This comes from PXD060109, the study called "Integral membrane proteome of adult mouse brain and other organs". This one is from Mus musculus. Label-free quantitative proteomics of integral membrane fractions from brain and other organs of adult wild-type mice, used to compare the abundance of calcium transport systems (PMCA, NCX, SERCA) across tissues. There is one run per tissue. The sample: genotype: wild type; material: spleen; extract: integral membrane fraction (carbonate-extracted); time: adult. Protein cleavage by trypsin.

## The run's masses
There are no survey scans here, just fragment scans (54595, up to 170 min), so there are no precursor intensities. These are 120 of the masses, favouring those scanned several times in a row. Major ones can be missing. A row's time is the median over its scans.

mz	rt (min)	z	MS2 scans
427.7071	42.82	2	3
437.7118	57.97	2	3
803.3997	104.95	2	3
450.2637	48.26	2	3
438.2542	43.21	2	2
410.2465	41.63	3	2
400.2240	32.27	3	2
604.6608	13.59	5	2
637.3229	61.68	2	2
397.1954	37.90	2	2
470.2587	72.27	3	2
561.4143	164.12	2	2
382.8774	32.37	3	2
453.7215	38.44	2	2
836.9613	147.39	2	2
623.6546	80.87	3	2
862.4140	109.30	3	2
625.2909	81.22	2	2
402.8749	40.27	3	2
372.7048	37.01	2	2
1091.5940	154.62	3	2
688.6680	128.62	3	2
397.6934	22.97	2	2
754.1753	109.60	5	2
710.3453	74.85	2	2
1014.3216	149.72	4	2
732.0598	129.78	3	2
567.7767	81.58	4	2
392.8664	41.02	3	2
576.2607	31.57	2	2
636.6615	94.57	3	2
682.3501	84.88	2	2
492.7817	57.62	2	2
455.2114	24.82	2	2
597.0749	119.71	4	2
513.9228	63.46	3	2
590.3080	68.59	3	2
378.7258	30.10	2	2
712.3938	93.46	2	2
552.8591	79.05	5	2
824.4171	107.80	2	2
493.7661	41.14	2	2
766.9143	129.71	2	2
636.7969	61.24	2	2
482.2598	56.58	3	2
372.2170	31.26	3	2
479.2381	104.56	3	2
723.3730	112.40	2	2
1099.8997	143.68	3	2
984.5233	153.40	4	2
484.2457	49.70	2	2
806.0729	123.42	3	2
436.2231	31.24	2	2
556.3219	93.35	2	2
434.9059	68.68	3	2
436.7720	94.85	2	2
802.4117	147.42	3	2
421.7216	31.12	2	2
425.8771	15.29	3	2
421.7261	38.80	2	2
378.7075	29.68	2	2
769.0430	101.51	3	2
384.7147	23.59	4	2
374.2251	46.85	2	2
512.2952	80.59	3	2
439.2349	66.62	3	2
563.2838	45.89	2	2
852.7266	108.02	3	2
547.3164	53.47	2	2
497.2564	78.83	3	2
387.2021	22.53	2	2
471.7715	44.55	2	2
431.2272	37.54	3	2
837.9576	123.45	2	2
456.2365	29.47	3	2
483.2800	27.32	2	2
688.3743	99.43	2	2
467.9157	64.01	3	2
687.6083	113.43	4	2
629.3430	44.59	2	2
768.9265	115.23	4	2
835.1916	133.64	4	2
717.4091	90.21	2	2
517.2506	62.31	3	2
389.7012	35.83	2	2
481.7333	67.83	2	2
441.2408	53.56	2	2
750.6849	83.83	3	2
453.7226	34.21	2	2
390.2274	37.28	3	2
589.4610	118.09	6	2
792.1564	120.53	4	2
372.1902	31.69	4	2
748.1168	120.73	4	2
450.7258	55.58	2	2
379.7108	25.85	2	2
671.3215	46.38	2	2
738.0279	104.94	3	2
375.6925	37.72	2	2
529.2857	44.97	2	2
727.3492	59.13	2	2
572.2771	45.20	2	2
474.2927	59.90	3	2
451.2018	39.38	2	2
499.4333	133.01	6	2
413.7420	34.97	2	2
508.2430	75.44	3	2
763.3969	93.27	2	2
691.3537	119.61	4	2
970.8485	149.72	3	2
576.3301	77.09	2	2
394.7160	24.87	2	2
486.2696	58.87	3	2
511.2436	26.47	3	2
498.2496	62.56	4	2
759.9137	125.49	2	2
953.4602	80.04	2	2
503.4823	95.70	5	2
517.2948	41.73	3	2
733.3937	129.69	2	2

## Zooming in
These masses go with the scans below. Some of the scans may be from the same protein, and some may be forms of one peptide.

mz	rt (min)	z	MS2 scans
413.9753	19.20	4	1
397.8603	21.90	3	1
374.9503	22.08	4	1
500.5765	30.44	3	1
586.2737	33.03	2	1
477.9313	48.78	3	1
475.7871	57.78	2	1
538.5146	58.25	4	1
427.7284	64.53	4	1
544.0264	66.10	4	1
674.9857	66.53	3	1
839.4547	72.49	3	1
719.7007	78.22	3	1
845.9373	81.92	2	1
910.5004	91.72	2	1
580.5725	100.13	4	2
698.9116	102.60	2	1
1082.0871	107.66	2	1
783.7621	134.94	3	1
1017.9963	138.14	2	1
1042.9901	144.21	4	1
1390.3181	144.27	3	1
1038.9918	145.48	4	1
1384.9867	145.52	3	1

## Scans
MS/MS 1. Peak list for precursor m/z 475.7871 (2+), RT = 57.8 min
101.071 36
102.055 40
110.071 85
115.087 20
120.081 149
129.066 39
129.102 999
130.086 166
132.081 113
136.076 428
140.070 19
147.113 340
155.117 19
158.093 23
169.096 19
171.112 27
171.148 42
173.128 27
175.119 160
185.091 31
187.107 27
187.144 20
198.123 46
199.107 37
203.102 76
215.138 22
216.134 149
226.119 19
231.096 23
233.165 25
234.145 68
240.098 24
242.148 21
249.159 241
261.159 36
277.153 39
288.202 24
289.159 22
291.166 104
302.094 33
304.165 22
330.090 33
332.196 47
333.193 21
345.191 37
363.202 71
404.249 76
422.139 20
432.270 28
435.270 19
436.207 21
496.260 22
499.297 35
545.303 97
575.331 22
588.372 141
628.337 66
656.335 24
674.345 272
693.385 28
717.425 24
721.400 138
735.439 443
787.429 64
Peak assignments: 120.08 (imm(F)), 129.10 (y1-H2O), 130.09 (y1-NH3), 147.11 (y1), 198.12 (b2-H2O), 199.11 (b2-NH3), 216.13 (b2), 234.15 (y2), 242.15 (int. ALG), 291.17 (y3), 332.20 (int. FLA), 345.19 (b3-H2O), 363.20 (b3), 404.25 (y4), 432.27 (y8^2+), 588.37 (y6), 717.43 (b7), 735.44 (y7), 787.43 (b8-NH3)
Best hit: SKFLALGSK
Chance of being right: 99%
Next best: none

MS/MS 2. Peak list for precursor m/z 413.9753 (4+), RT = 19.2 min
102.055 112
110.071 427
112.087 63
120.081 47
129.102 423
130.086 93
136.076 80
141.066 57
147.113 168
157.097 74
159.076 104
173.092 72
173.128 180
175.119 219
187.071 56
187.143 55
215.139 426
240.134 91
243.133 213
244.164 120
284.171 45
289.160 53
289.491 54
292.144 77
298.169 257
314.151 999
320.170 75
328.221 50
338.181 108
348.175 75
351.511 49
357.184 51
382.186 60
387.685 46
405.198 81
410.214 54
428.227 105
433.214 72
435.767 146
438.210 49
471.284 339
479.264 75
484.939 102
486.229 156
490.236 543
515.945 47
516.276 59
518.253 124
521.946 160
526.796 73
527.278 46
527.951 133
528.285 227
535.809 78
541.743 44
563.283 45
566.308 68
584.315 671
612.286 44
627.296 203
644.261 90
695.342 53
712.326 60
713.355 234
Peak assignments: 102.06 (imm(E)), 112.09 (imm(R-NH3)), 173.09 (a2), 175.12 (y1), 292.14 (b5^2+), 328.22 (y5^2+), 357.18 (b3), 435.77 (y7^2+), 471.28 (y8^2+), 484.94 (y12^3+), 486.23 (b4), 526.80 (y9-H2O^2+), 527.95 (y13^3+), 528.29 (y13^3+ iso1), 535.81 (y9^2+), 712.33 (b6)
Best hit: AEREPEASQKPVRR
Chance of being right: 99%
Next best: none

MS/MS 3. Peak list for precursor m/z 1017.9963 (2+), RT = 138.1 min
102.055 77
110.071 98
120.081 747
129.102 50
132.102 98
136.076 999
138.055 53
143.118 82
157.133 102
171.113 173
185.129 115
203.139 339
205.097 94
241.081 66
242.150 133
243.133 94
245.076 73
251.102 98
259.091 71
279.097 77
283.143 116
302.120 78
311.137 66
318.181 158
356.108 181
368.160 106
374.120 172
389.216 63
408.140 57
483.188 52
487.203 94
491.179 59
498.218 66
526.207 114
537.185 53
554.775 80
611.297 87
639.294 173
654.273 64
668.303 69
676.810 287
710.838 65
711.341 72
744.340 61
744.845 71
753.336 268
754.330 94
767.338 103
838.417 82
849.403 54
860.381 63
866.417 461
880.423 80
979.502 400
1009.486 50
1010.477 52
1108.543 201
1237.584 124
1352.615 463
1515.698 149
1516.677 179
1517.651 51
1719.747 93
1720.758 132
Peak assignments: 102.06 (imm(E)), 110.07 (imm(H)), 120.08 (imm(F)), 132.10 (y1), 136.08 (imm(Y)), 143.12 (int. GL-CO), 171.11 (int. GL), 185.13 (y2-H2O), 203.14 (y2), 205.10 (int. FG), 241.08 (int. EE-H2O), 242.15 (int. GLA), 243.13 (int. LE), 245.08 (int. ED), 251.10 (int. DY-CO), 259.09 (int. EE), 279.10 (int. DY), 283.14 (int. YF-CO), 311.14 (int. YF), 318.18 (int. FGL), 356.11 (int. EED-H2O), 368.16 (int. YFG), 374.12 (int. EED), 389.22 (int. FGLA), 408.14 (int. EDY), 483.19 (int. DYFG), 487.20 (int. LEED), 526.21 (b4), 537.19 (int. EEDY), 554.78 (b9^2+), 611.30 (a5), 639.29 (b5), 668.30 (b11-NH3^2+), 676.81 (b11^2+), 753.34 (b6), 860.38 (b14^2+), 866.42 (b7), 979.50 (b8), 1009.49 (p-NH3^2+), 1108.54 (b9), 1237.58 (b10), 1352.62 (b11)
Best hit: VC[Carbamidomethyl]EHLNLLEEDYFGLAL
Chance of being right: 99%
Next best: none

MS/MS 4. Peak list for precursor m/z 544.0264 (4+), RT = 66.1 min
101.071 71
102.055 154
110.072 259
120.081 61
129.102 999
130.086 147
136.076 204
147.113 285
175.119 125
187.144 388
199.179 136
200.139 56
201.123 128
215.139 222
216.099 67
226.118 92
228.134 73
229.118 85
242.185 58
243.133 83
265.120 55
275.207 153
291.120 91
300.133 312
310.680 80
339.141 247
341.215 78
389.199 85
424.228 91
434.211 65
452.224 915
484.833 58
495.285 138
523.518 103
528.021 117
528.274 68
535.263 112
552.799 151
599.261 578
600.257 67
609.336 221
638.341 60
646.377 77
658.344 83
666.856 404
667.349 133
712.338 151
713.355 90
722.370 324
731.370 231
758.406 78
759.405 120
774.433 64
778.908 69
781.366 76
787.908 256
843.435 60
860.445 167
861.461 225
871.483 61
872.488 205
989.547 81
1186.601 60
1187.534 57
Peak assignments: 101.07 (imm(Q)), 102.06 (imm(E)), 110.07 (imm(H)), 129.10 (y1-H2O), 130.09 (y1-NH3), 147.11 (y1), 200.14 (int. NL-CO), 201.12 (int. DL-CO), 215.14 (int. LE-CO), 216.10 (int. SQ), 228.13 (int. NL), 229.12 (int. DL), 242.19 (int. IK), 243.13 (int. LE), 275.21 (y2), 300.13 (b5^2+), 339.14 (b3), 424.23 (a4), 434.21 (b4-H2O), 452.22 (b4), 495.29 (y8^2+), 528.02 (p-CH4SO^4+), 528.27 (p-CH4SO^4+ iso1), 535.26 (b5-CH4SO), 552.80 (y9^2+), 599.26 (b5), 609.34 (y10^2+), 646.38 (y5), 658.34 (y11-NH3^2+), 666.86 (y11^2+), 712.34 (b6), 722.37 (y12-H2O^2+), 731.37 (y12^2+), 774.43 (y6), 778.91 (y13-H2O^2+), 787.91 (y13^2+), 861.46 (y7), 989.55 (y8)
Best hit: HSNLM[Oxidation]LEDLDKSQEEIKK
Chance of being right: 99%
Next best: none

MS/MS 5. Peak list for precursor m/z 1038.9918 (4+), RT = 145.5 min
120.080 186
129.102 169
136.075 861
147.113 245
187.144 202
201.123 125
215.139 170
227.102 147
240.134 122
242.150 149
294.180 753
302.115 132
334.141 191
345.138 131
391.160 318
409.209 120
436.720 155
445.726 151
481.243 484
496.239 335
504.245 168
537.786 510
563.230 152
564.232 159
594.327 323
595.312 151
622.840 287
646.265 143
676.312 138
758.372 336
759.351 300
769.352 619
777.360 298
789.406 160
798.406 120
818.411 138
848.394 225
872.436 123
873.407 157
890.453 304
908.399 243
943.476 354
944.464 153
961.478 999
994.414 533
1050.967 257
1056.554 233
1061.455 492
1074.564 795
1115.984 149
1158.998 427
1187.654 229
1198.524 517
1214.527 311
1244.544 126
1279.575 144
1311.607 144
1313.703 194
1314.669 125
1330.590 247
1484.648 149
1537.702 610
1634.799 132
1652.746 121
Peak assignments: 120.08 (imm(F)), 129.10 (y1-H2O), 136.08 (imm(Y)), 147.11 (y1), 187.14 (int. TL-CO), 215.14 (int. TL), 227.10 (int. PE), 242.15 (int. IQ), 294.18 (y2), 409.21 (y3), 496.24 (y4), 563.23 (int. PC[Carbamidomethyl]SFA), 595.31 (y5), 676.31 (b6), 758.37 (y6), 759.35 (b7-H2O), 769.35 (y13^2+), 777.36 (b7), 872.44 (b8-H2O), 873.41 (y7), 890.45 (b8), 908.40 (y15^2+), 943.48 (b9-H2O), 961.48 (b9), 994.41 (y17^2+), 1050.97 (y18^2+), 1056.55 (b10-H2O), 1061.46 (y9), 1074.56 (b10), 1159.00 (y20^2+), 1187.65 (b11), 1198.52 (y10), 1214.53 (y21-NH3^2+), 1279.58 (y22^2+), 1311.61 (y11), 1313.70 (b13-H2O), 1537.70 (y13), 1652.75 (y14)
Best hit: LPC[Carbamidomethyl]SFATLALLGSYTIQSELGDYDPELHGMDYVSDFK
Chance of being right: 98%
Next best: none

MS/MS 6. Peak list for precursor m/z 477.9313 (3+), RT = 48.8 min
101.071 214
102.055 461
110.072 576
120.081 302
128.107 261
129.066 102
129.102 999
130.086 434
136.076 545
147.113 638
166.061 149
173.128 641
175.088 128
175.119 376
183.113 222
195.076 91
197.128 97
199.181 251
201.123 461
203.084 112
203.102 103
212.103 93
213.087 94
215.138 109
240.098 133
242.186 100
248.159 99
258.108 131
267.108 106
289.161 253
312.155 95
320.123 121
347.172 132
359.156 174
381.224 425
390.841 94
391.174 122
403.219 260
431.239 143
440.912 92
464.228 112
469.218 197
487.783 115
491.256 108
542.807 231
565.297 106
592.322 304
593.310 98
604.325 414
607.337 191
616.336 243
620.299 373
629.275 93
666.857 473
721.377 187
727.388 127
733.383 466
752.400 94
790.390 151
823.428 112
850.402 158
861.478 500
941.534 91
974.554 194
Peak assignments: 101.07 (imm(Q)), 102.06 (imm(E)), 173.13 (a2), 175.12 (y1), 183.11 (b2-H2O), 201.12 (b2), 312.16 (b3-H2O), 359.16 (int. TEQ), 431.24 (y7^2+), 487.78 (y8^2+), 491.26 (y4), 542.81 (y9-H2O^2+), 607.34 (y10-H2O^2+), 616.34 (y10^2+), 620.30 (y5), 666.86 (y11^2+), 733.38 (y6), 861.48 (y7), 941.53 (b8), 974.55 (y8)
Best hit: VTEQIKIEQTSR
Chance of being right: 99%
Next best: none

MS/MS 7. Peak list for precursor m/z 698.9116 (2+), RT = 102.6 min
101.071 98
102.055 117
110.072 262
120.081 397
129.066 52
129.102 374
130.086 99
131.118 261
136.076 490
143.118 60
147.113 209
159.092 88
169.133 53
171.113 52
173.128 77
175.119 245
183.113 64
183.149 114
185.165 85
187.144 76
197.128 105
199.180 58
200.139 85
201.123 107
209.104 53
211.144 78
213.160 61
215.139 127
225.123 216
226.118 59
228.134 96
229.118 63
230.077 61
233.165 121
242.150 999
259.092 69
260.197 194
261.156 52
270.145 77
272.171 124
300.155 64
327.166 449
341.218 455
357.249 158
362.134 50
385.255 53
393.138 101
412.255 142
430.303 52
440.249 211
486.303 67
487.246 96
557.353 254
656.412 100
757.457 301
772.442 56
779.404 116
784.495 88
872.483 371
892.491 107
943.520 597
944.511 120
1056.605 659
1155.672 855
Peak assignments: 101.07 (imm(Q)), 143.12 (int. VA-CO), 171.11 (int. VA), 173.13 (int. TV-CO), 175.12 (y1), 183.11 (int. TV-H2O), 183.15 (int. LP-CO), 185.17 (int. VL-CO), 187.14 (int. TL-CO), 197.13 (int. TL-H2O), 200.14 (int. QV-CO), 201.12 (int. TV), 211.14 (int. LP), 213.16 (int. VL), 215.14 (int. TL), 225.12 (b2-NH3), 228.13 (int. QV), 242.15 (b2), 272.17 (y2), 300.16 (int. LAD), 341.22 (b3), 385.26 (y3), 412.26 (int. QVLA), 486.30 (y4), 656.41 (y6), 757.46 (y7), 872.48 (y8), 943.52 (y9), 1056.61 (y10), 1155.67 (y11)
Best hit: IQVLADTVATLPR
Chance of being right: 99%
Next best: none

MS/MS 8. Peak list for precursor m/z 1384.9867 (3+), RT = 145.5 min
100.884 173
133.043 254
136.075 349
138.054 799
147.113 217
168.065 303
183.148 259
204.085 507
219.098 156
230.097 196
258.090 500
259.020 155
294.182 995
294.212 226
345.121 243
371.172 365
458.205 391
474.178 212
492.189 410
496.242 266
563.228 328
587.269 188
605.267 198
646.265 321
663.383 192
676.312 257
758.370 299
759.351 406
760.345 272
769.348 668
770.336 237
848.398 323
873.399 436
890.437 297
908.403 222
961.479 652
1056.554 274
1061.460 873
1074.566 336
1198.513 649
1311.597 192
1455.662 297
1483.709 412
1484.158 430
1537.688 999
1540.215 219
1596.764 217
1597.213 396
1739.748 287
The same neutral mass as scan 5, at another charge and at about the same time. Recurring here: that scan's y6, y7, y9, y10, y11, y13, y13^2+ and y15^2+.
Peak assignments: 133.04 (imm(C(cam))), 136.08 (imm(Y)), 147.11 (y1), 183.15 (a2), 230.10 (int. PC[Carbamidomethyl]-CO), 258.09 (int. PC[Carbamidomethyl]), 294.18 (y2), 345.12 (int. PC[Carbamidomethyl]S), 371.17 (b3), 458.21 (b4), 492.19 (int. PC[Carbamidomethyl]SF), 496.24 (y4), 563.23 (int. PC[Carbamidomethyl]SFA), 587.27 (b5-H2O), 605.27 (b5), 676.31 (b6), 758.37 (y6), 759.35 (b7-H2O), 760.35 (y13-H2O^2+), 769.35 (y13^2+), 873.40 (y7), 890.44 (b8), 908.40 (y15^2+), 961.48 (b9), 1056.55 (b10-H2O), 1061.46 (y9), 1074.57 (b10), 1198.51 (y10), 1311.60 (y11), 1537.69 (y13), 1540.22 (y27^2+), 1596.76 (y28^2+)
Best hit: LPC[Carbamidomethyl]SFATLALLGSYTIQSELGDYDPELHGMDYVSDFK
Chance of being right: 90%
Next best: none

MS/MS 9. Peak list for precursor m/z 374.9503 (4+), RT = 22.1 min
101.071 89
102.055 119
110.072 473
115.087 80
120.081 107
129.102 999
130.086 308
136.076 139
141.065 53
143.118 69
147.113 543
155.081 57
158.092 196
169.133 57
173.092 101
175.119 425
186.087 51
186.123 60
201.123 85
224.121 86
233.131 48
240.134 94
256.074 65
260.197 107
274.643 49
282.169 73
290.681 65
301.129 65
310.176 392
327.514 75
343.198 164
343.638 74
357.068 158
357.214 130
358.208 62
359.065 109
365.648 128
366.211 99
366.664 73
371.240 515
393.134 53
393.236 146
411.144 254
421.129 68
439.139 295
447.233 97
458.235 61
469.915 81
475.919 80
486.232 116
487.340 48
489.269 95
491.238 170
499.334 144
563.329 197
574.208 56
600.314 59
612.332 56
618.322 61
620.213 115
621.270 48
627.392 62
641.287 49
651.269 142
Against scan 2, the neutral mass is about 156.10 Da lighter. Shared peaks include scan 2's b4 and y1. Shifted by that mass, divided by the ion's charge: that scan's y8^2+ to 393.24 (y7^2+ here), y13^3+ to 475.92 (y12^3+ here).
Peak assignments: 101.07 (imm(Q)), 102.06 (imm(E)), 158.09 (y1-NH3), 173.09 (a2), 175.12 (y1), 186.12 (y3^2+), 371.24 (y3), 393.24 (y7^2+), 458.24 (a4), 475.92 (y12^3+), 486.23 (b4), 499.33 (y4), 627.39 (y5)
Best hit: AEREPEASQKPVR
Chance of being right: 99%
Next best: none

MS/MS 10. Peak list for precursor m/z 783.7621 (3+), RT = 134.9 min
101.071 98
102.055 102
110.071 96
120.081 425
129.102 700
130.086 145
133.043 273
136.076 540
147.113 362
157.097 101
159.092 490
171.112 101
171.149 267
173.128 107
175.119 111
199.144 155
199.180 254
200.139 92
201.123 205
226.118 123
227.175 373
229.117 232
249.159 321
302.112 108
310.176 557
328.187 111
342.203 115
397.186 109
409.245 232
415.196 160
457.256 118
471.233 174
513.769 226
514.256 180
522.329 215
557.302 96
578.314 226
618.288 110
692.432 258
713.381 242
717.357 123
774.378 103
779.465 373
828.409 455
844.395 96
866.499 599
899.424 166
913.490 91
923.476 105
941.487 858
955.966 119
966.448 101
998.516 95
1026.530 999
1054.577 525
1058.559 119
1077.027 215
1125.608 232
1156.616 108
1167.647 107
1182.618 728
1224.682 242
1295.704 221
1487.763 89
Peak assignments: 102.06 (imm(E)), 129.10 (y1-H2O), 130.09 (y1-NH3), 133.04 (imm(C(cam))), 136.08 (imm(Y)), 147.11 (y1), 157.10 (int. GV), 171.11 (int. LG), 199.18 (int. II-CO), 200.14 (b2), 201.12 (int. DL-CO), 227.18 (int. II), 229.12 (int. DL), 310.18 (y2), 328.19 (int. VDI), 342.20 (int. DII), 409.25 (y3), 513.77 (y9^2+), 522.33 (y4), 692.43 (y6), 713.38 (b7), 779.47 (y7), 828.41 (b8), 866.50 (y8), 923.48 (b9-H2O), 941.49 (b9), 1026.53 (y9), 1054.58 (b10), 1125.61 (y10), 1182.62 (y11), 1224.68 (b12), 1295.70 (y12)
Best hit: AKDLEGVDIILGVC[Carbamidomethyl]SSGLLVYK
Chance of being right: 99%
Next best: none

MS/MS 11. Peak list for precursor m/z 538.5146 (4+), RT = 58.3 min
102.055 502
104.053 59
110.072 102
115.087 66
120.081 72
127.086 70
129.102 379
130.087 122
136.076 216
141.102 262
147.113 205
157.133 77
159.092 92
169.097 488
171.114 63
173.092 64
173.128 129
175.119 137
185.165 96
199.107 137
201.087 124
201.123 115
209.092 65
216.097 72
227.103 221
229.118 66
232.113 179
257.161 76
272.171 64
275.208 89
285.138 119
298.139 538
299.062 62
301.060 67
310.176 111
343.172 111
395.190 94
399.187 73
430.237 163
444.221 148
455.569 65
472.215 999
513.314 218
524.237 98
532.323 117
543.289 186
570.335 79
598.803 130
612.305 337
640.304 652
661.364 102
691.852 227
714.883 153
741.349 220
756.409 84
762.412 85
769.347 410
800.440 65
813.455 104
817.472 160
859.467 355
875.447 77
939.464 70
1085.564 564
Peak assignments: 102.06 (imm(E)), 129.10 (y1-H2O), 130.09 (y1-NH3), 141.10 (int. PA-CO), 147.11 (y1), 159.09 (imm(W)), 169.10 (int. PA), 171.11 (int. PT-CO), 173.09 (int. AE-CO), 199.11 (int. PT), 201.09 (int. AE), 209.09 (int. EP-H2O), 227.10 (int. EP), 275.21 (y2), 285.14 (b5^2+), 298.14 (int. EPA), 343.17 (b3), 395.19 (int. PAEP), 399.19 (int. PTEA), 430.24 (y7^2+), 444.22 (a4), 472.22 (b4), 524.24 (int. PAEPE), 532.32 (y4), 543.29 (y9^2+), 598.80 (y10-H2O^2+), 612.31 (a6), 640.30 (b6), 661.36 (y5), 691.85 (y12^2+), 741.35 (a7), 762.41 (y6), 769.35 (b7), 859.47 (y7), 1085.56 (y9)
Best hit: RGEEPAEPAEPEPTEAWKK
Chance of being right: 99%
Next best: none

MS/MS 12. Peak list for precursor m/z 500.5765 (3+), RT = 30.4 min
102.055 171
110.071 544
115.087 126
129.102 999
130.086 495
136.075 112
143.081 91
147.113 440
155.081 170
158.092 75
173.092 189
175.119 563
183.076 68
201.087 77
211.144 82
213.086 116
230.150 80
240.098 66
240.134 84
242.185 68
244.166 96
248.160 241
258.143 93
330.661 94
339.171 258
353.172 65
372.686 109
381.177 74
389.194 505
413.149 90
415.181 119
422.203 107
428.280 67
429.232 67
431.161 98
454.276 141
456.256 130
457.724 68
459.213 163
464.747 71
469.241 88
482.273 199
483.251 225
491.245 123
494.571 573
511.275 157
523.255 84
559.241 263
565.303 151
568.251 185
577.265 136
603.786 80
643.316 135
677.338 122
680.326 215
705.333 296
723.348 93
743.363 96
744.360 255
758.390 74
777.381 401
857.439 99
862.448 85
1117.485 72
Peak assignments: 102.06 (a1), 110.07 (imm(H)), 129.10 (y1-H2O), 130.09 (y1-NH3), 147.11 (y1), 173.09 (a2), 183.08 (b2-H2O), 201.09 (b2), 213.09 (int. PD), 230.15 (y2-H2O), 240.13 (int. KE-H2O), 248.16 (y2), 258.14 (int. KE), 353.17 (b6-H2O^2+), 389.19 (y7^2+), 431.16 (int. PDMS), 457.72 (y8^2+), 459.21 (b8-H2O^2+), 494.57 (p-H2O^3+), 565.30 (y5), 577.27 (y10-H2O^2+), 680.33 (y6), 705.33 (b6-H2O), 723.35 (b6), 777.38 (y7)
Best hit: EAKEQHPDMSVTK
Chance of being right: 99%
Next best: none

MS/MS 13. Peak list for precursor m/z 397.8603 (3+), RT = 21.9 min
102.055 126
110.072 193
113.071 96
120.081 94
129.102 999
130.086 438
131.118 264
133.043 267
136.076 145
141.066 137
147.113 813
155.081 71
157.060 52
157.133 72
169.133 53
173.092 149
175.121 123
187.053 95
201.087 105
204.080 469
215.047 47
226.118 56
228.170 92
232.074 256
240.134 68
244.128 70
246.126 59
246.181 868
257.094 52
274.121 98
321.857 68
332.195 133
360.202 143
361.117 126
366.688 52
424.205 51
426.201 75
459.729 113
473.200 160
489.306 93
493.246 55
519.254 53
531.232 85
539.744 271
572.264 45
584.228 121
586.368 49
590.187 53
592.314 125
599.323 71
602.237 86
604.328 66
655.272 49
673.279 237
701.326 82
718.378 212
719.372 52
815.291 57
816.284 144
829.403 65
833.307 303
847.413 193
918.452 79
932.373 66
Peak assignments: 102.06 (imm(E)), 129.10 (y1-H2O), 130.09 (y1-NH3), 133.04 (imm(C(cam))), 147.11 (y1), 228.17 (y2-H2O), 246.13 (a2), 246.18 (y2), 274.12 (b2), 361.12 (int. C[Carbamidomethyl]AE), 424.21 (y7^2+), 459.73 (y8^2+), 473.20 (int. NDKD), 489.31 (y4), 531.23 (y9-NH3^2+), 539.74 (y9^2+), 604.33 (y5), 718.38 (y6), 829.40 (y7-H2O), 847.41 (y7), 918.45 (y8)
Best hit: IC[Carbamidomethyl]AENDKDVK
Chance of being right: 99%
Next best: none

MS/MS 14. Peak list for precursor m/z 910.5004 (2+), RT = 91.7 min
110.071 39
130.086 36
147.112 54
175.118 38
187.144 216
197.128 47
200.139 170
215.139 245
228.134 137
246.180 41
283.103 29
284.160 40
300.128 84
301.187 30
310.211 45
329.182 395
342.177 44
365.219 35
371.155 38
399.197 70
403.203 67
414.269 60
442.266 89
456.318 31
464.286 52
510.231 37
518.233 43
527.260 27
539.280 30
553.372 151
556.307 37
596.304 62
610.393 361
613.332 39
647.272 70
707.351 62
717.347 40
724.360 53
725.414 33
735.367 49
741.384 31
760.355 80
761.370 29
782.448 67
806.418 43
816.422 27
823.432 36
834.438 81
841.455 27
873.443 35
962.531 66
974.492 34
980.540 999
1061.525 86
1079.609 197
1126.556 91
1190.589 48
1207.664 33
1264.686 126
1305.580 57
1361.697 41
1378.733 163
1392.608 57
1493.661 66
Peak assignments: 130.09 (y1-NH3), 147.11 (y1), 187.14 (a2), 197.13 (b2-H2O), 200.14 (int. LN-CO), 215.14 (b2), 228.13 (int. LN), 246.18 (y2), 300.13 (int. NGQ), 301.19 (a3), 310.21 (int. PLV), 329.18 (b3), 342.18 (int. NIN), 365.22 (int. GPPL), 371.16 (int. PTGD), 399.20 (int. NING), 414.27 (a4), 442.27 (b4), 456.32 (y4), 539.28 (b5-NH3), 553.37 (y5), 556.31 (b5), 596.30 (b6-NH3), 610.39 (y6), 613.33 (b6), 724.36 (b7-NH3), 725.41 (y7), 741.38 (b7), 782.45 (y8), 823.43 (b8-NH3), 962.53 (y10-H2O), 980.54 (y10), 1079.61 (y11), 1207.66 (y12), 1264.69 (y13), 1361.70 (y14-NH3), 1378.73 (y14)
Best hit: TLNINGQVPTGDGPPLVK
Chance of being right: 99%
Next best: none

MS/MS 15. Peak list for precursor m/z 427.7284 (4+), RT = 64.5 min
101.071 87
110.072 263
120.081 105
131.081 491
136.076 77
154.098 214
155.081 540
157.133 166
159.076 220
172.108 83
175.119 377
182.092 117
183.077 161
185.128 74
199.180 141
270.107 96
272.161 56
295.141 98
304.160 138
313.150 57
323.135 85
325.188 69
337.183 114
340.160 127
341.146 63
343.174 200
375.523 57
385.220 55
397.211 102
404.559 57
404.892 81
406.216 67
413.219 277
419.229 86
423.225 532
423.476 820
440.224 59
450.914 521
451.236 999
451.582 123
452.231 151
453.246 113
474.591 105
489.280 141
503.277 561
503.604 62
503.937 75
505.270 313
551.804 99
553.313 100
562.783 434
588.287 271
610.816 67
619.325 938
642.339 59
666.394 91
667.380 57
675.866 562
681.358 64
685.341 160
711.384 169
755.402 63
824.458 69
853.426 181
Peak assignments: 101.07 (a1), 110.07 (imm(H)), 120.08 (imm(F)), 131.08 (int. AS-CO), 157.13 (int. AL-CO), 159.08 (int. AS), 172.11 (a2), 175.12 (y1), 182.09 (b2-H2O), 183.08 (b2-NH3), 185.13 (int. AL), 270.11 (b3-NH3), 272.16 (int. SAL), 304.16 (y2), 337.18 (y8^3+), 340.16 (b4-H2O), 341.15 (b4-NH3), 343.17 (y5^2+), 375.52 (y9^3+), 385.22 (int. IDR), 413.22 (y10^3+), 419.23 (b8-H2O^2+), 423.23 (p-H2O^4+), 423.48 (p-NH3^4+), 440.22 (int. DRPA), 450.91 (y11^3+), 453.25 (b5-H2O), 474.59 (y12^3+), 503.28 (b10-H2O^2+), 503.60 (y13^3+), 503.94 (y13^3+ iso1), 505.27 (y8^2+), 551.80 (b11-H2O^2+), 562.78 (y9^2+), 588.29 (y4), 610.82 (y10-NH3^2+), 619.33 (y10^2+), 675.87 (y11^2+), 681.36 (b7-H2O), 685.34 (y5), 711.38 (y12^2+), 853.43 (y7)
Best hit: QASALIDRPAPHFER
Chance of being right: 99%
Next best: none

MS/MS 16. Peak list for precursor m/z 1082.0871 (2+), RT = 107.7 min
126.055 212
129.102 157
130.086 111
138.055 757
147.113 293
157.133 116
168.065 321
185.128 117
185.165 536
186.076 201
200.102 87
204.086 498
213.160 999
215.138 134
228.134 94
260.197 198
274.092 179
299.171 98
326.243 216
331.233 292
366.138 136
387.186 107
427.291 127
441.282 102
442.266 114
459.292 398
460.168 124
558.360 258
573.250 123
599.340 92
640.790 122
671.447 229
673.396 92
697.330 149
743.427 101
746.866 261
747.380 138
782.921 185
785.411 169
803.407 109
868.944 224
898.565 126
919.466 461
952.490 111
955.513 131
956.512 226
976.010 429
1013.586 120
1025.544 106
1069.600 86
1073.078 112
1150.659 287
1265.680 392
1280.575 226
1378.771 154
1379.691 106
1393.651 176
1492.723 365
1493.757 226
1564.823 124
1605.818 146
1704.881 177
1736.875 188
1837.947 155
Peak assignments: 129.10 (y1-H2O), 130.09 (y1-NH3), 147.11 (y1), 157.13 (int. AI-CO), 185.13 (int. AI), 185.17 (a2), 200.10 (int. QA), 213.16 (b2), 215.14 (int. IT), 228.13 (int. QV), 260.20 (y2), 299.17 (int. VQA), 326.24 (b3), 331.23 (y3), 387.19 (int. ITGD), 427.29 (b4), 441.28 (y4-H2O), 442.27 (y4-NH3), 459.29 (y4), 558.36 (y5), 599.34 (b6), 671.45 (y6), 697.33 (b13^2+), 746.87 (b14^2+), 782.92 (y14^2+), 785.41 (b8), 803.41 (b15^2+), 868.94 (y16^2+), 898.57 (y8), 919.47 (y17^2+), 952.49 (b18^2+), 976.01 (y18^2+), 1013.59 (y9), 1025.54 (y19^2+), 1073.08 (p-H2O^2+), 1150.66 (y10), 1265.68 (y11), 1378.77 (y12), 1393.65 (b13), 1492.72 (b14), 1564.82 (y14), 1605.82 (b15), 1704.88 (b16), 1736.88 (y16), 1837.95 (y17)
Best hit: IVITGDADIDHDQVLVQAIK
Chance of being right: 99%
Next best: none

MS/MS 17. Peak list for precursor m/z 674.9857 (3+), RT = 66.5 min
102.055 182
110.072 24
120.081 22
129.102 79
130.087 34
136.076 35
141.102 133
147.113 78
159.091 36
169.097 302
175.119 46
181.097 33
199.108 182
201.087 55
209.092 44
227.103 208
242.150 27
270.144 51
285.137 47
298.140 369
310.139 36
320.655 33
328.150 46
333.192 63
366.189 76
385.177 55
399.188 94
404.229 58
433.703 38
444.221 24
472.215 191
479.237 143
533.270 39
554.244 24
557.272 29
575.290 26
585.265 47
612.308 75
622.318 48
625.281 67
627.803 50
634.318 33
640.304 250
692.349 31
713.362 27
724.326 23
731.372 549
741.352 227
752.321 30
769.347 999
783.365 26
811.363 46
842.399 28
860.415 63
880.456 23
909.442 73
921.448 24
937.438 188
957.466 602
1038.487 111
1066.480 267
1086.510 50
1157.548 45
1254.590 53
Relative to scan 11, the neutral mass is about 128.09 Da lighter. Shared peaks include scan 11's b4, b5^2+, b6, b7 and y1. Moved by the same mass, divided by the ion's charge: that scan's y4 to 404.23 (y3 here), y5 to 533.27 (y4 here), y6 to 634.32 (y5 here), y7 to 731.37 (y6 here), y7^2+ to 366.19 (y6^2+ here).
Peak assignments: 102.06 (imm(E)), 129.10 (y1-H2O), 130.09 (y1-NH3), 141.10 (int. PA-CO), 147.11 (y1), 159.09 (imm(W)), 169.10 (int. PA), 181.10 (int. PT-H2O), 199.11 (int. PT), 201.09 (int. AE), 209.09 (int. EP-H2O), 227.10 (int. EP), 285.14 (b5^2+), 298.14 (int. EPA), 310.14 (int. EPT-H2O), 320.66 (b6^2+), 328.15 (int. EPT), 333.19 (y2), 366.19 (y6^2+), 385.18 (b7^2+), 399.19 (int. PTEA), 404.23 (y3), 433.70 (b8^2+), 444.22 (a4), 472.22 (b4), 479.24 (y8^2+), 533.27 (y4), 554.24 (int. PEPTE), 585.27 (int. PTEAW), 612.31 (a6), 625.28 (int. PEPTEA), 627.80 (y11^2+), 634.32 (y5), 640.30 (b6), 713.36 (y6-H2O), 731.37 (y6), 741.35 (a7), 752.32 (b7-NH3), 769.35 (b7), 842.40 (y7-H2O), 860.42 (y7), 909.44 (a9), 937.44 (b9), 957.47 (y8), 1038.49 (a10), 1066.48 (b10), 1086.51 (y9), 1157.55 (y10), 1254.59 (y11)
Best hit: RGEEPAEPAEPEPTEAWK
Chance of being right: 99%
Next best: none

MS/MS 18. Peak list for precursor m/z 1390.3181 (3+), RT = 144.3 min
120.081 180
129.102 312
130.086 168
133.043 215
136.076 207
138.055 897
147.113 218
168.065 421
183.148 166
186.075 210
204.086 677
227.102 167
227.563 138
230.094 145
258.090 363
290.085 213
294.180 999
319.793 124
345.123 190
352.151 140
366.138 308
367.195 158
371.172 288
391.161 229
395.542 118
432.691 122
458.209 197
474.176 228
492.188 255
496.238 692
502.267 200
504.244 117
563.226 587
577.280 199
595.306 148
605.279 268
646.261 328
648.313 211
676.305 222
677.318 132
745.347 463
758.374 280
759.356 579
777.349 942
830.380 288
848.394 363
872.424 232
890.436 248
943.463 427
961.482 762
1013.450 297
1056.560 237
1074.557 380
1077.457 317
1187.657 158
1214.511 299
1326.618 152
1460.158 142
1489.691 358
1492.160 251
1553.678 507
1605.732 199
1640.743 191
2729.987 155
Compared with scan 8, this peptide measures about 15.99 Da heavier. Recurring here: scan 8's b6, b8, b9, b10, y1, y2, y4 and y6. Shifted by that mass: scan 8's y9 to 1077.46, y10 to 1214.51, y13 to 1553.68.
Peak assignments: 120.08 (imm(F)), 129.10 (y1-H2O), 130.09 (y1-NH3), 133.04 (imm(C(cam))), 136.08 (imm(Y)), 147.11 (y1), 183.15 (a2), 227.10 (int. PE), 230.09 (int. PC[Carbamidomethyl]-CO), 258.09 (int. PC[Carbamidomethyl]), 294.18 (y2), 345.12 (int. PC[Carbamidomethyl]S), 352.15 (int. SYT), 371.17 (b3), 458.21 (b4), 492.19 (int. PC[Carbamidomethyl]SF), 496.24 (y4), 563.23 (int. PC[Carbamidomethyl]SFA), 577.28 (a5), 595.31 (y5), 605.28 (b5), 648.31 (a6), 676.31 (b6), 758.37 (y6), 759.36 (b7-H2O), 777.35 (b7), 872.42 (b8-H2O), 890.44 (b8), 943.46 (b9-H2O), 961.48 (b9), 1013.45 (y9-CH4SO), 1056.56 (b10-H2O), 1074.56 (b10), 1077.46 (y9), 1187.66 (b11), 1214.51 (y10), 1489.69 (y13-CH4SO), 1553.68 (y13)
Best hit: LPC[Carbamidomethyl]SFATLALLGSYTIQSELGDYDPELHGM[Oxidation]DYVSDFK
Chance of being right: 90%
Next best: none

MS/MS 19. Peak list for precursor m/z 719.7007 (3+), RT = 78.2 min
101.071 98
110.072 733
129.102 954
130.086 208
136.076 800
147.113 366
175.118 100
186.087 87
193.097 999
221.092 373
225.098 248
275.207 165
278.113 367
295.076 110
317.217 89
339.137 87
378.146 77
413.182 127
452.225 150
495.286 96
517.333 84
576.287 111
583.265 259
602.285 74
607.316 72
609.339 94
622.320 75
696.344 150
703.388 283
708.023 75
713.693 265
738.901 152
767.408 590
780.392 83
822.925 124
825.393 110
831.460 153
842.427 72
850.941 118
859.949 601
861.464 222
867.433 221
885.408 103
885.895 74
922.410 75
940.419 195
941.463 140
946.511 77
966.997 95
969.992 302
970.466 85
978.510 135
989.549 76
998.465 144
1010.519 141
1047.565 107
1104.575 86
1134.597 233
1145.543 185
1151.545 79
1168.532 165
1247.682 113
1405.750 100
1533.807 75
Against scan 4, this peptide measures about 16.00 Da lighter. Shared peaks include scan 4's b3, b4, y1, y2, y7, y8, y8^2+ and y10^2+. Moved by the same mass: scan 4's b5 to 583.27, b6 to 696.34.
Peak assignments: 101.07 (imm(Q)), 110.07 (imm(H)), 129.10 (y1-H2O), 130.09 (y1-NH3), 147.11 (y1), 225.10 (b2), 275.21 (y2), 339.14 (b3), 452.23 (b4), 495.29 (y8^2+), 517.33 (y4), 583.27 (b5), 609.34 (y10^2+), 696.34 (b6), 713.69 (p-H2O^3+), 825.39 (b7), 861.46 (y7), 885.41 (b15^2+), 922.41 (b8-H2O), 940.42 (b8), 967.00 (y16^2+), 989.55 (y8), 1010.52 (y17^2+), 1104.58 (y9), 1168.53 (b10)
Best hit: HSNLMLEDLDKSQEEIKK
Chance of being right: 99%
Next best: none

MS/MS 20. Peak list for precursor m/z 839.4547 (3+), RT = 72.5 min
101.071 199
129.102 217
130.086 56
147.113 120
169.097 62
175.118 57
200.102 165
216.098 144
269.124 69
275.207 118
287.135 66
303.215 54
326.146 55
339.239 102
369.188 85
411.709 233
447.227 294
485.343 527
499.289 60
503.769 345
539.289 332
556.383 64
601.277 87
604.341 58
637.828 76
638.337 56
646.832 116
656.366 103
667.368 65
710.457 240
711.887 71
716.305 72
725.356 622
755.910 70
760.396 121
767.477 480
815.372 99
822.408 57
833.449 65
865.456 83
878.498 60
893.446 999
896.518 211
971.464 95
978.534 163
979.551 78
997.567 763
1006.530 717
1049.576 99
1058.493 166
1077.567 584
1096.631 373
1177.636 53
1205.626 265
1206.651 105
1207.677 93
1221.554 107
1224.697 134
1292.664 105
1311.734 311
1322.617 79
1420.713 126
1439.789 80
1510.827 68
Peak assignments: 101.07 (imm(Q)), 129.10 (y1-H2O), 130.09 (y1-NH3), 147.11 (y1), 169.10 (int. AP), 200.10 (int. AQ), 216.10 (int. QS), 269.12 (int. AQS-H2O), 275.21 (y2), 287.14 (int. AQS), 339.24 (int. PIK), 369.19 (b3), 411.71 (b8^2+), 447.23 (b9^2+), 485.34 (y4), 499.29 (y10^2+), 503.77 (b10^2+), 539.29 (b11^2+), 556.38 (y5), 604.34 (y12-NH3^2+), 637.83 (b13-H2O^2+), 646.83 (b13^2+), 656.37 (y13^2+), 710.46 (y7), 711.89 (y14-NH3^2+), 725.36 (b7), 755.91 (y15^2+), 760.40 (b15^2+), 767.48 (y8), 822.41 (b8), 833.45 (p-H2O^3+), 865.46 (a9), 893.45 (b9), 896.52 (y9), 978.53 (a10), 979.55 (y10-H2O), 997.57 (y10), 1006.53 (b10), 1049.58 (a11), 1077.57 (b11), 1096.63 (y11), 1177.64 (a12), 1205.63 (b12), 1207.68 (y12-NH3), 1224.70 (y12), 1292.66 (b13), 1311.73 (y13), 1420.71 (b14), 1439.79 (y14), 1510.83 (y15)
Best hit: [Formyl]-SPRPTSAPAIAQSQVTEGPGAPIKK
Chance of being right: 75%
Next best: S[Formyl]PRPTSAPAIAQSQVTEGPGAPIKK (10%)

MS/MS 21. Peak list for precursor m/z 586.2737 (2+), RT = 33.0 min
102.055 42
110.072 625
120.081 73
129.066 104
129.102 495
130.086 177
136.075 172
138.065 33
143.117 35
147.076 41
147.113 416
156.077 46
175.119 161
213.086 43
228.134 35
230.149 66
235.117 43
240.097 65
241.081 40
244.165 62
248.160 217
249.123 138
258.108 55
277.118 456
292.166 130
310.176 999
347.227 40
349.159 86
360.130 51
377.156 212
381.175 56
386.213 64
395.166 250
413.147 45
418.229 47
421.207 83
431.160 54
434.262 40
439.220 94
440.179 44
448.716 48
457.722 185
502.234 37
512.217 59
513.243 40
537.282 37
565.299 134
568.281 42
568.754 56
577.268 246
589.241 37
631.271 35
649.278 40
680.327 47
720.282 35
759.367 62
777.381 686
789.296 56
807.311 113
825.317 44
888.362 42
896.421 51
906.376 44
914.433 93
Relative to scan 12, the neutral mass is about 328.17 Da lighter. The peaks in common include scan 12's y1, y2, y5, y6, y7 and y8^2+. Shifted by that mass: scan 12's b6 to 395.17 (b3 here).
Peak assignments: 102.06 (a1), 110.07 (imm(H)), 129.10 (y1-H2O), 130.09 (y1-NH3), 147.11 (y1), 213.09 (int. PD), 230.15 (y2-H2O), 235.12 (int. HP), 240.10 (b2-H2O), 241.08 (b2-NH3), 248.16 (y2), 258.11 (b2), 347.23 (y3), 377.16 (b3-H2O), 395.17 (b3), 431.16 (int. PDMS), 434.26 (y4), 448.72 (y8-H2O^2+), 457.72 (y8^2+), 513.24 (y9-NH3^2+), 565.30 (y5), 577.27 (p-H2O^2+), 589.24 (b5-H2O), 631.27 (int. PDMSVT), 680.33 (y6), 720.28 (b6-H2O), 759.37 (y7-H2O), 777.38 (y7), 807.31 (b7-H2O), 825.32 (b7), 896.42 (y8-H2O), 906.38 (b8-H2O), 914.43 (y8)
Best hit: EQHPDMSVTK
Chance of being right: 99%
Next best: none

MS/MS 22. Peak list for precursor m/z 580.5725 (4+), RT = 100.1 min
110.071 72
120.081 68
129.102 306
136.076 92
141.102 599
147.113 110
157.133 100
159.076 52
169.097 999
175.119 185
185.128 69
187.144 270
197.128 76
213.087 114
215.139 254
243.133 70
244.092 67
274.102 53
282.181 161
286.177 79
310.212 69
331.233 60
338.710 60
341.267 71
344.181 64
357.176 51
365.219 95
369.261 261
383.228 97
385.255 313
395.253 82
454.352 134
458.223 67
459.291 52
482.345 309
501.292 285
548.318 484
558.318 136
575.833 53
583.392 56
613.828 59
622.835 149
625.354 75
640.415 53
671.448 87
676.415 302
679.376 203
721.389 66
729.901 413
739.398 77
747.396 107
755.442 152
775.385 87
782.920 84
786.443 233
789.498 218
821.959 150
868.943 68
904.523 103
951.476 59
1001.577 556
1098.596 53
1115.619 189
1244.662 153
Against scan 16, the neutral mass is about 156.10 Da heavier. Recurring here: scan 16's y1, y3, y4, y6, y14^2+ and y16^2+. Moved by the same mass, divided by the ion's charge: scan 16's b2 to 369.26 (b3 here), b3 to 482.35 (b4 here), b4 to 583.39 (b5 here), b6 to 755.44 (b7 here), b13^2+ to 775.39 (b14^2+ here).
Peak assignments: 110.07 (imm(H)), 129.10 (y1-H2O), 147.11 (y1), 331.23 (y3), 341.27 (a3), 369.26 (b3), 454.35 (a4), 459.29 (y4), 482.35 (b4), 575.83 (y10^2+), 583.39 (b5), 640.42 (b6), 671.45 (y6), 747.40 (y13^2+), 755.44 (b7), 775.39 (b14^2+), 782.92 (y14^2+), 868.94 (y16^2+)
Best hit: RIVITGDADIDHDQVLVQAIK
Chance of being right: 99%
Next best: none

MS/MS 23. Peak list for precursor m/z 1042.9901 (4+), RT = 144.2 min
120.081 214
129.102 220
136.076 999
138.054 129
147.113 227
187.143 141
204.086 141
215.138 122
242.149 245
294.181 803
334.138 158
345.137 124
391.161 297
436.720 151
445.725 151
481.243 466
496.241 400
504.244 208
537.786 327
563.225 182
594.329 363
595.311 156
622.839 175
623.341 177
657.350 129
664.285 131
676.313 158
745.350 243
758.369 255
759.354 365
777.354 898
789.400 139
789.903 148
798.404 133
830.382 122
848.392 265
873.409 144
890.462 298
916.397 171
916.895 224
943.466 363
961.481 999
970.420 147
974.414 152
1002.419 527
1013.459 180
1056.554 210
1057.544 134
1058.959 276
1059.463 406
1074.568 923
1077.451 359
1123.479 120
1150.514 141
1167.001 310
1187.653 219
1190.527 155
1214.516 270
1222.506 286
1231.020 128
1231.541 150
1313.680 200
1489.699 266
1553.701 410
The same neutral mass as scan 18, in a different charge state and at about the same time. Recurring here: that scan's y1, y2, y4, y5, y6, y9, y10 and y13.
Peak assignments: 120.08 (imm(F)), 129.10 (y1-H2O), 136.08 (imm(Y)), 147.11 (y1), 187.14 (int. TL-CO), 215.14 (int. TL), 242.15 (int. IQ), 294.18 (y2), 496.24 (y4), 563.23 (int. PC[Carbamidomethyl]SFA), 595.31 (y5), 676.31 (b6), 758.37 (y6), 759.35 (b7-H2O), 777.35 (b7), 873.41 (y7), 916.40 (y15^2+), 916.90 (y15^2+ iso1), 943.47 (b9-H2O), 961.48 (b9), 970.42 (y17-CH4SO^2+), 1002.42 (y17^2+), 1013.46 (y9-CH4SO), 1056.55 (b10-H2O), 1058.96 (y18^2+), 1059.46 (y18^2+ iso1), 1074.57 (b10), 1077.45 (y9), 1123.48 (y19^2+), 1150.51 (y10-CH4SO), 1167.00 (y20^2+), 1187.65 (b11), 1214.52 (y10), 1222.51 (y21-NH3^2+), 1231.02 (y21^2+), 1313.68 (b13-H2O), 1489.70 (y13-CH4SO), 1553.70 (y13)
Best hit: LPC[Carbamidomethyl]SFATLALLGSYTIQSELGDYDPELHGM[Oxidation]DYVSDFK
Chance of being right: 98%
Next best: none

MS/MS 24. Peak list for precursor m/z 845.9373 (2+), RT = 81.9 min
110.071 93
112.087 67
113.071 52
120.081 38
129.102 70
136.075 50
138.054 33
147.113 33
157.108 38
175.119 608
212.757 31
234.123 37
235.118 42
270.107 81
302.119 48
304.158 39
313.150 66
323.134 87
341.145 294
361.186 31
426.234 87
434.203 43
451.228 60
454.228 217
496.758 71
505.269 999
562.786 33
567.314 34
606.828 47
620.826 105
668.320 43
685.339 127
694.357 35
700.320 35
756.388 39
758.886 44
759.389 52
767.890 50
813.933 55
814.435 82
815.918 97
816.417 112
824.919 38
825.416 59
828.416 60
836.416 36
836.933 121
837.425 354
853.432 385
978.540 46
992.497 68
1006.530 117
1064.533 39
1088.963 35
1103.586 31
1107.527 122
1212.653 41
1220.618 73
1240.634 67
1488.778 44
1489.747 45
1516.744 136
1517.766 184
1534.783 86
Relative to scan 15, this peptide measures about 17.02 Da lighter. Shared peaks include that scan's y1, y2, y5, y7, y8^2+ and y9^2+.
Peak assignments: 110.07 (imm(H)), 112.09 (imm(R-NH3)), 120.08 (imm(F)), 157.11 (y1-H2O), 175.12 (y1), 235.12 (int. PH), 270.11 (b3), 304.16 (y2), 313.15 (a4), 323.13 (b4-H2O), 341.15 (b4), 426.23 (a5), 434.20 (y3-NH3), 451.23 (y3), 454.23 (b5), 496.76 (y8-NH3^2+), 505.27 (y8^2+), 562.79 (y9^2+), 567.31 (b6), 620.83 (b12^2+), 668.32 (y5-NH3), 685.34 (y5), 694.36 (b13^2+), 756.39 (y6), 758.89 (b14^2+), 759.39 (b14^2+ iso1), 836.42 (y7-NH3), 836.93 (p-H2O^2+), 837.43 (p-NH3^2+), 853.43 (y7), 978.54 (a10), 992.50 (y8-NH3), 1006.53 (b10), 1103.59 (b11), 1107.53 (y9-NH3), 1212.65 (a12), 1220.62 (y10-NH3), 1240.63 (b12), 1516.74 (b14)
Best hit: [Gln->pyro-Glu]-QASALIDRPAPHFER
Chance of being right: 99%
Next best: none

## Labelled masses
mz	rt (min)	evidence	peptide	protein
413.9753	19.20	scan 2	AEREPEASQKPVRR	Epb41
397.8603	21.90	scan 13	IC[Carbamidomethyl]AENDKDVK	Cbl (or a close relative)
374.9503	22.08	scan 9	AEREPEASQKPVR	Epb41
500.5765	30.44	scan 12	EAKEQHPDMSVTK	Epb41 (or a close relative)
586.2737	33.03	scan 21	EQHPDMSVTK	Epb41 (or a close relative)
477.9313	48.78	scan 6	VTEQIKIEQTSR	Tmcc3
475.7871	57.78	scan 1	SKFLALGSK	Epb41
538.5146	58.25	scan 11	RGEEPAEPAEPEPTEAWKK	a variant or close relative of Epb41
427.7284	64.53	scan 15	QASALIDRPAPHFER	Epb41
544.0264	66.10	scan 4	HSNLM[Oxidation]LEDLDKSQEEIKK	Epb41
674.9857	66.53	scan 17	RGEEPAEPAEPEPTEAWK	Epb41
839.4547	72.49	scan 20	[Formyl]-SPRPTSAPAIAQSQVTEGPGAPIKK (site uncertain)	Epb41
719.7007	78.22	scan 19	HSNLMLEDLDKSQEEIKK	Epb41
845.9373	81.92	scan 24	[Gln->pyro-Glu]-QASALIDRPAPHFER	Epb41
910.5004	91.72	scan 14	TLNINGQVPTGDGPPLVK	Epb41
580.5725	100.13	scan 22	RIVITGDADIDHDQVLVQAIK	Epb41
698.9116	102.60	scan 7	IQVLADTVATLPR	Cytip
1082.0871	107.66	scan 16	IVITGDADIDHDQVLVQAIK	Epb41
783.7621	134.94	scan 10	AKDLEGVDIILGVC[Carbamidomethyl]SSGLLVYK	Epb41
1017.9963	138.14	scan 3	VC[Carbamidomethyl]EHLNLLEEDYFGLAL	Epb41
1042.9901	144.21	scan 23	LPC[Carbamidomethyl]SFATLALLGSYTIQSELGDYDPELHGM[Oxidation]DYVSDFK	Epb41
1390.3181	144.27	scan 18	LPC[Carbamidomethyl]SFATLALLGSYTIQSELGDYDPELHGM[Oxidation]DYVSDFK	Epb41
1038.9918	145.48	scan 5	LPC[Carbamidomethyl]SFATLALLGSYTIQSELGDYDPELHGMDYVSDFK	Epb41
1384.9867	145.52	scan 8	LPC[Carbamidomethyl]SFATLALLGSYTIQSELGDYDPELHGMDYVSDFK	Epb41

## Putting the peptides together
- Scans 1, 2, 3, 4, 5, 8, 9, 10, 11, 12, 14, 15, 16, 17, 18, 19, 20, 21, 22, 23 and 24: 16 peptides of Protein 4.1 (Epb41, P48193) or of its close relatives.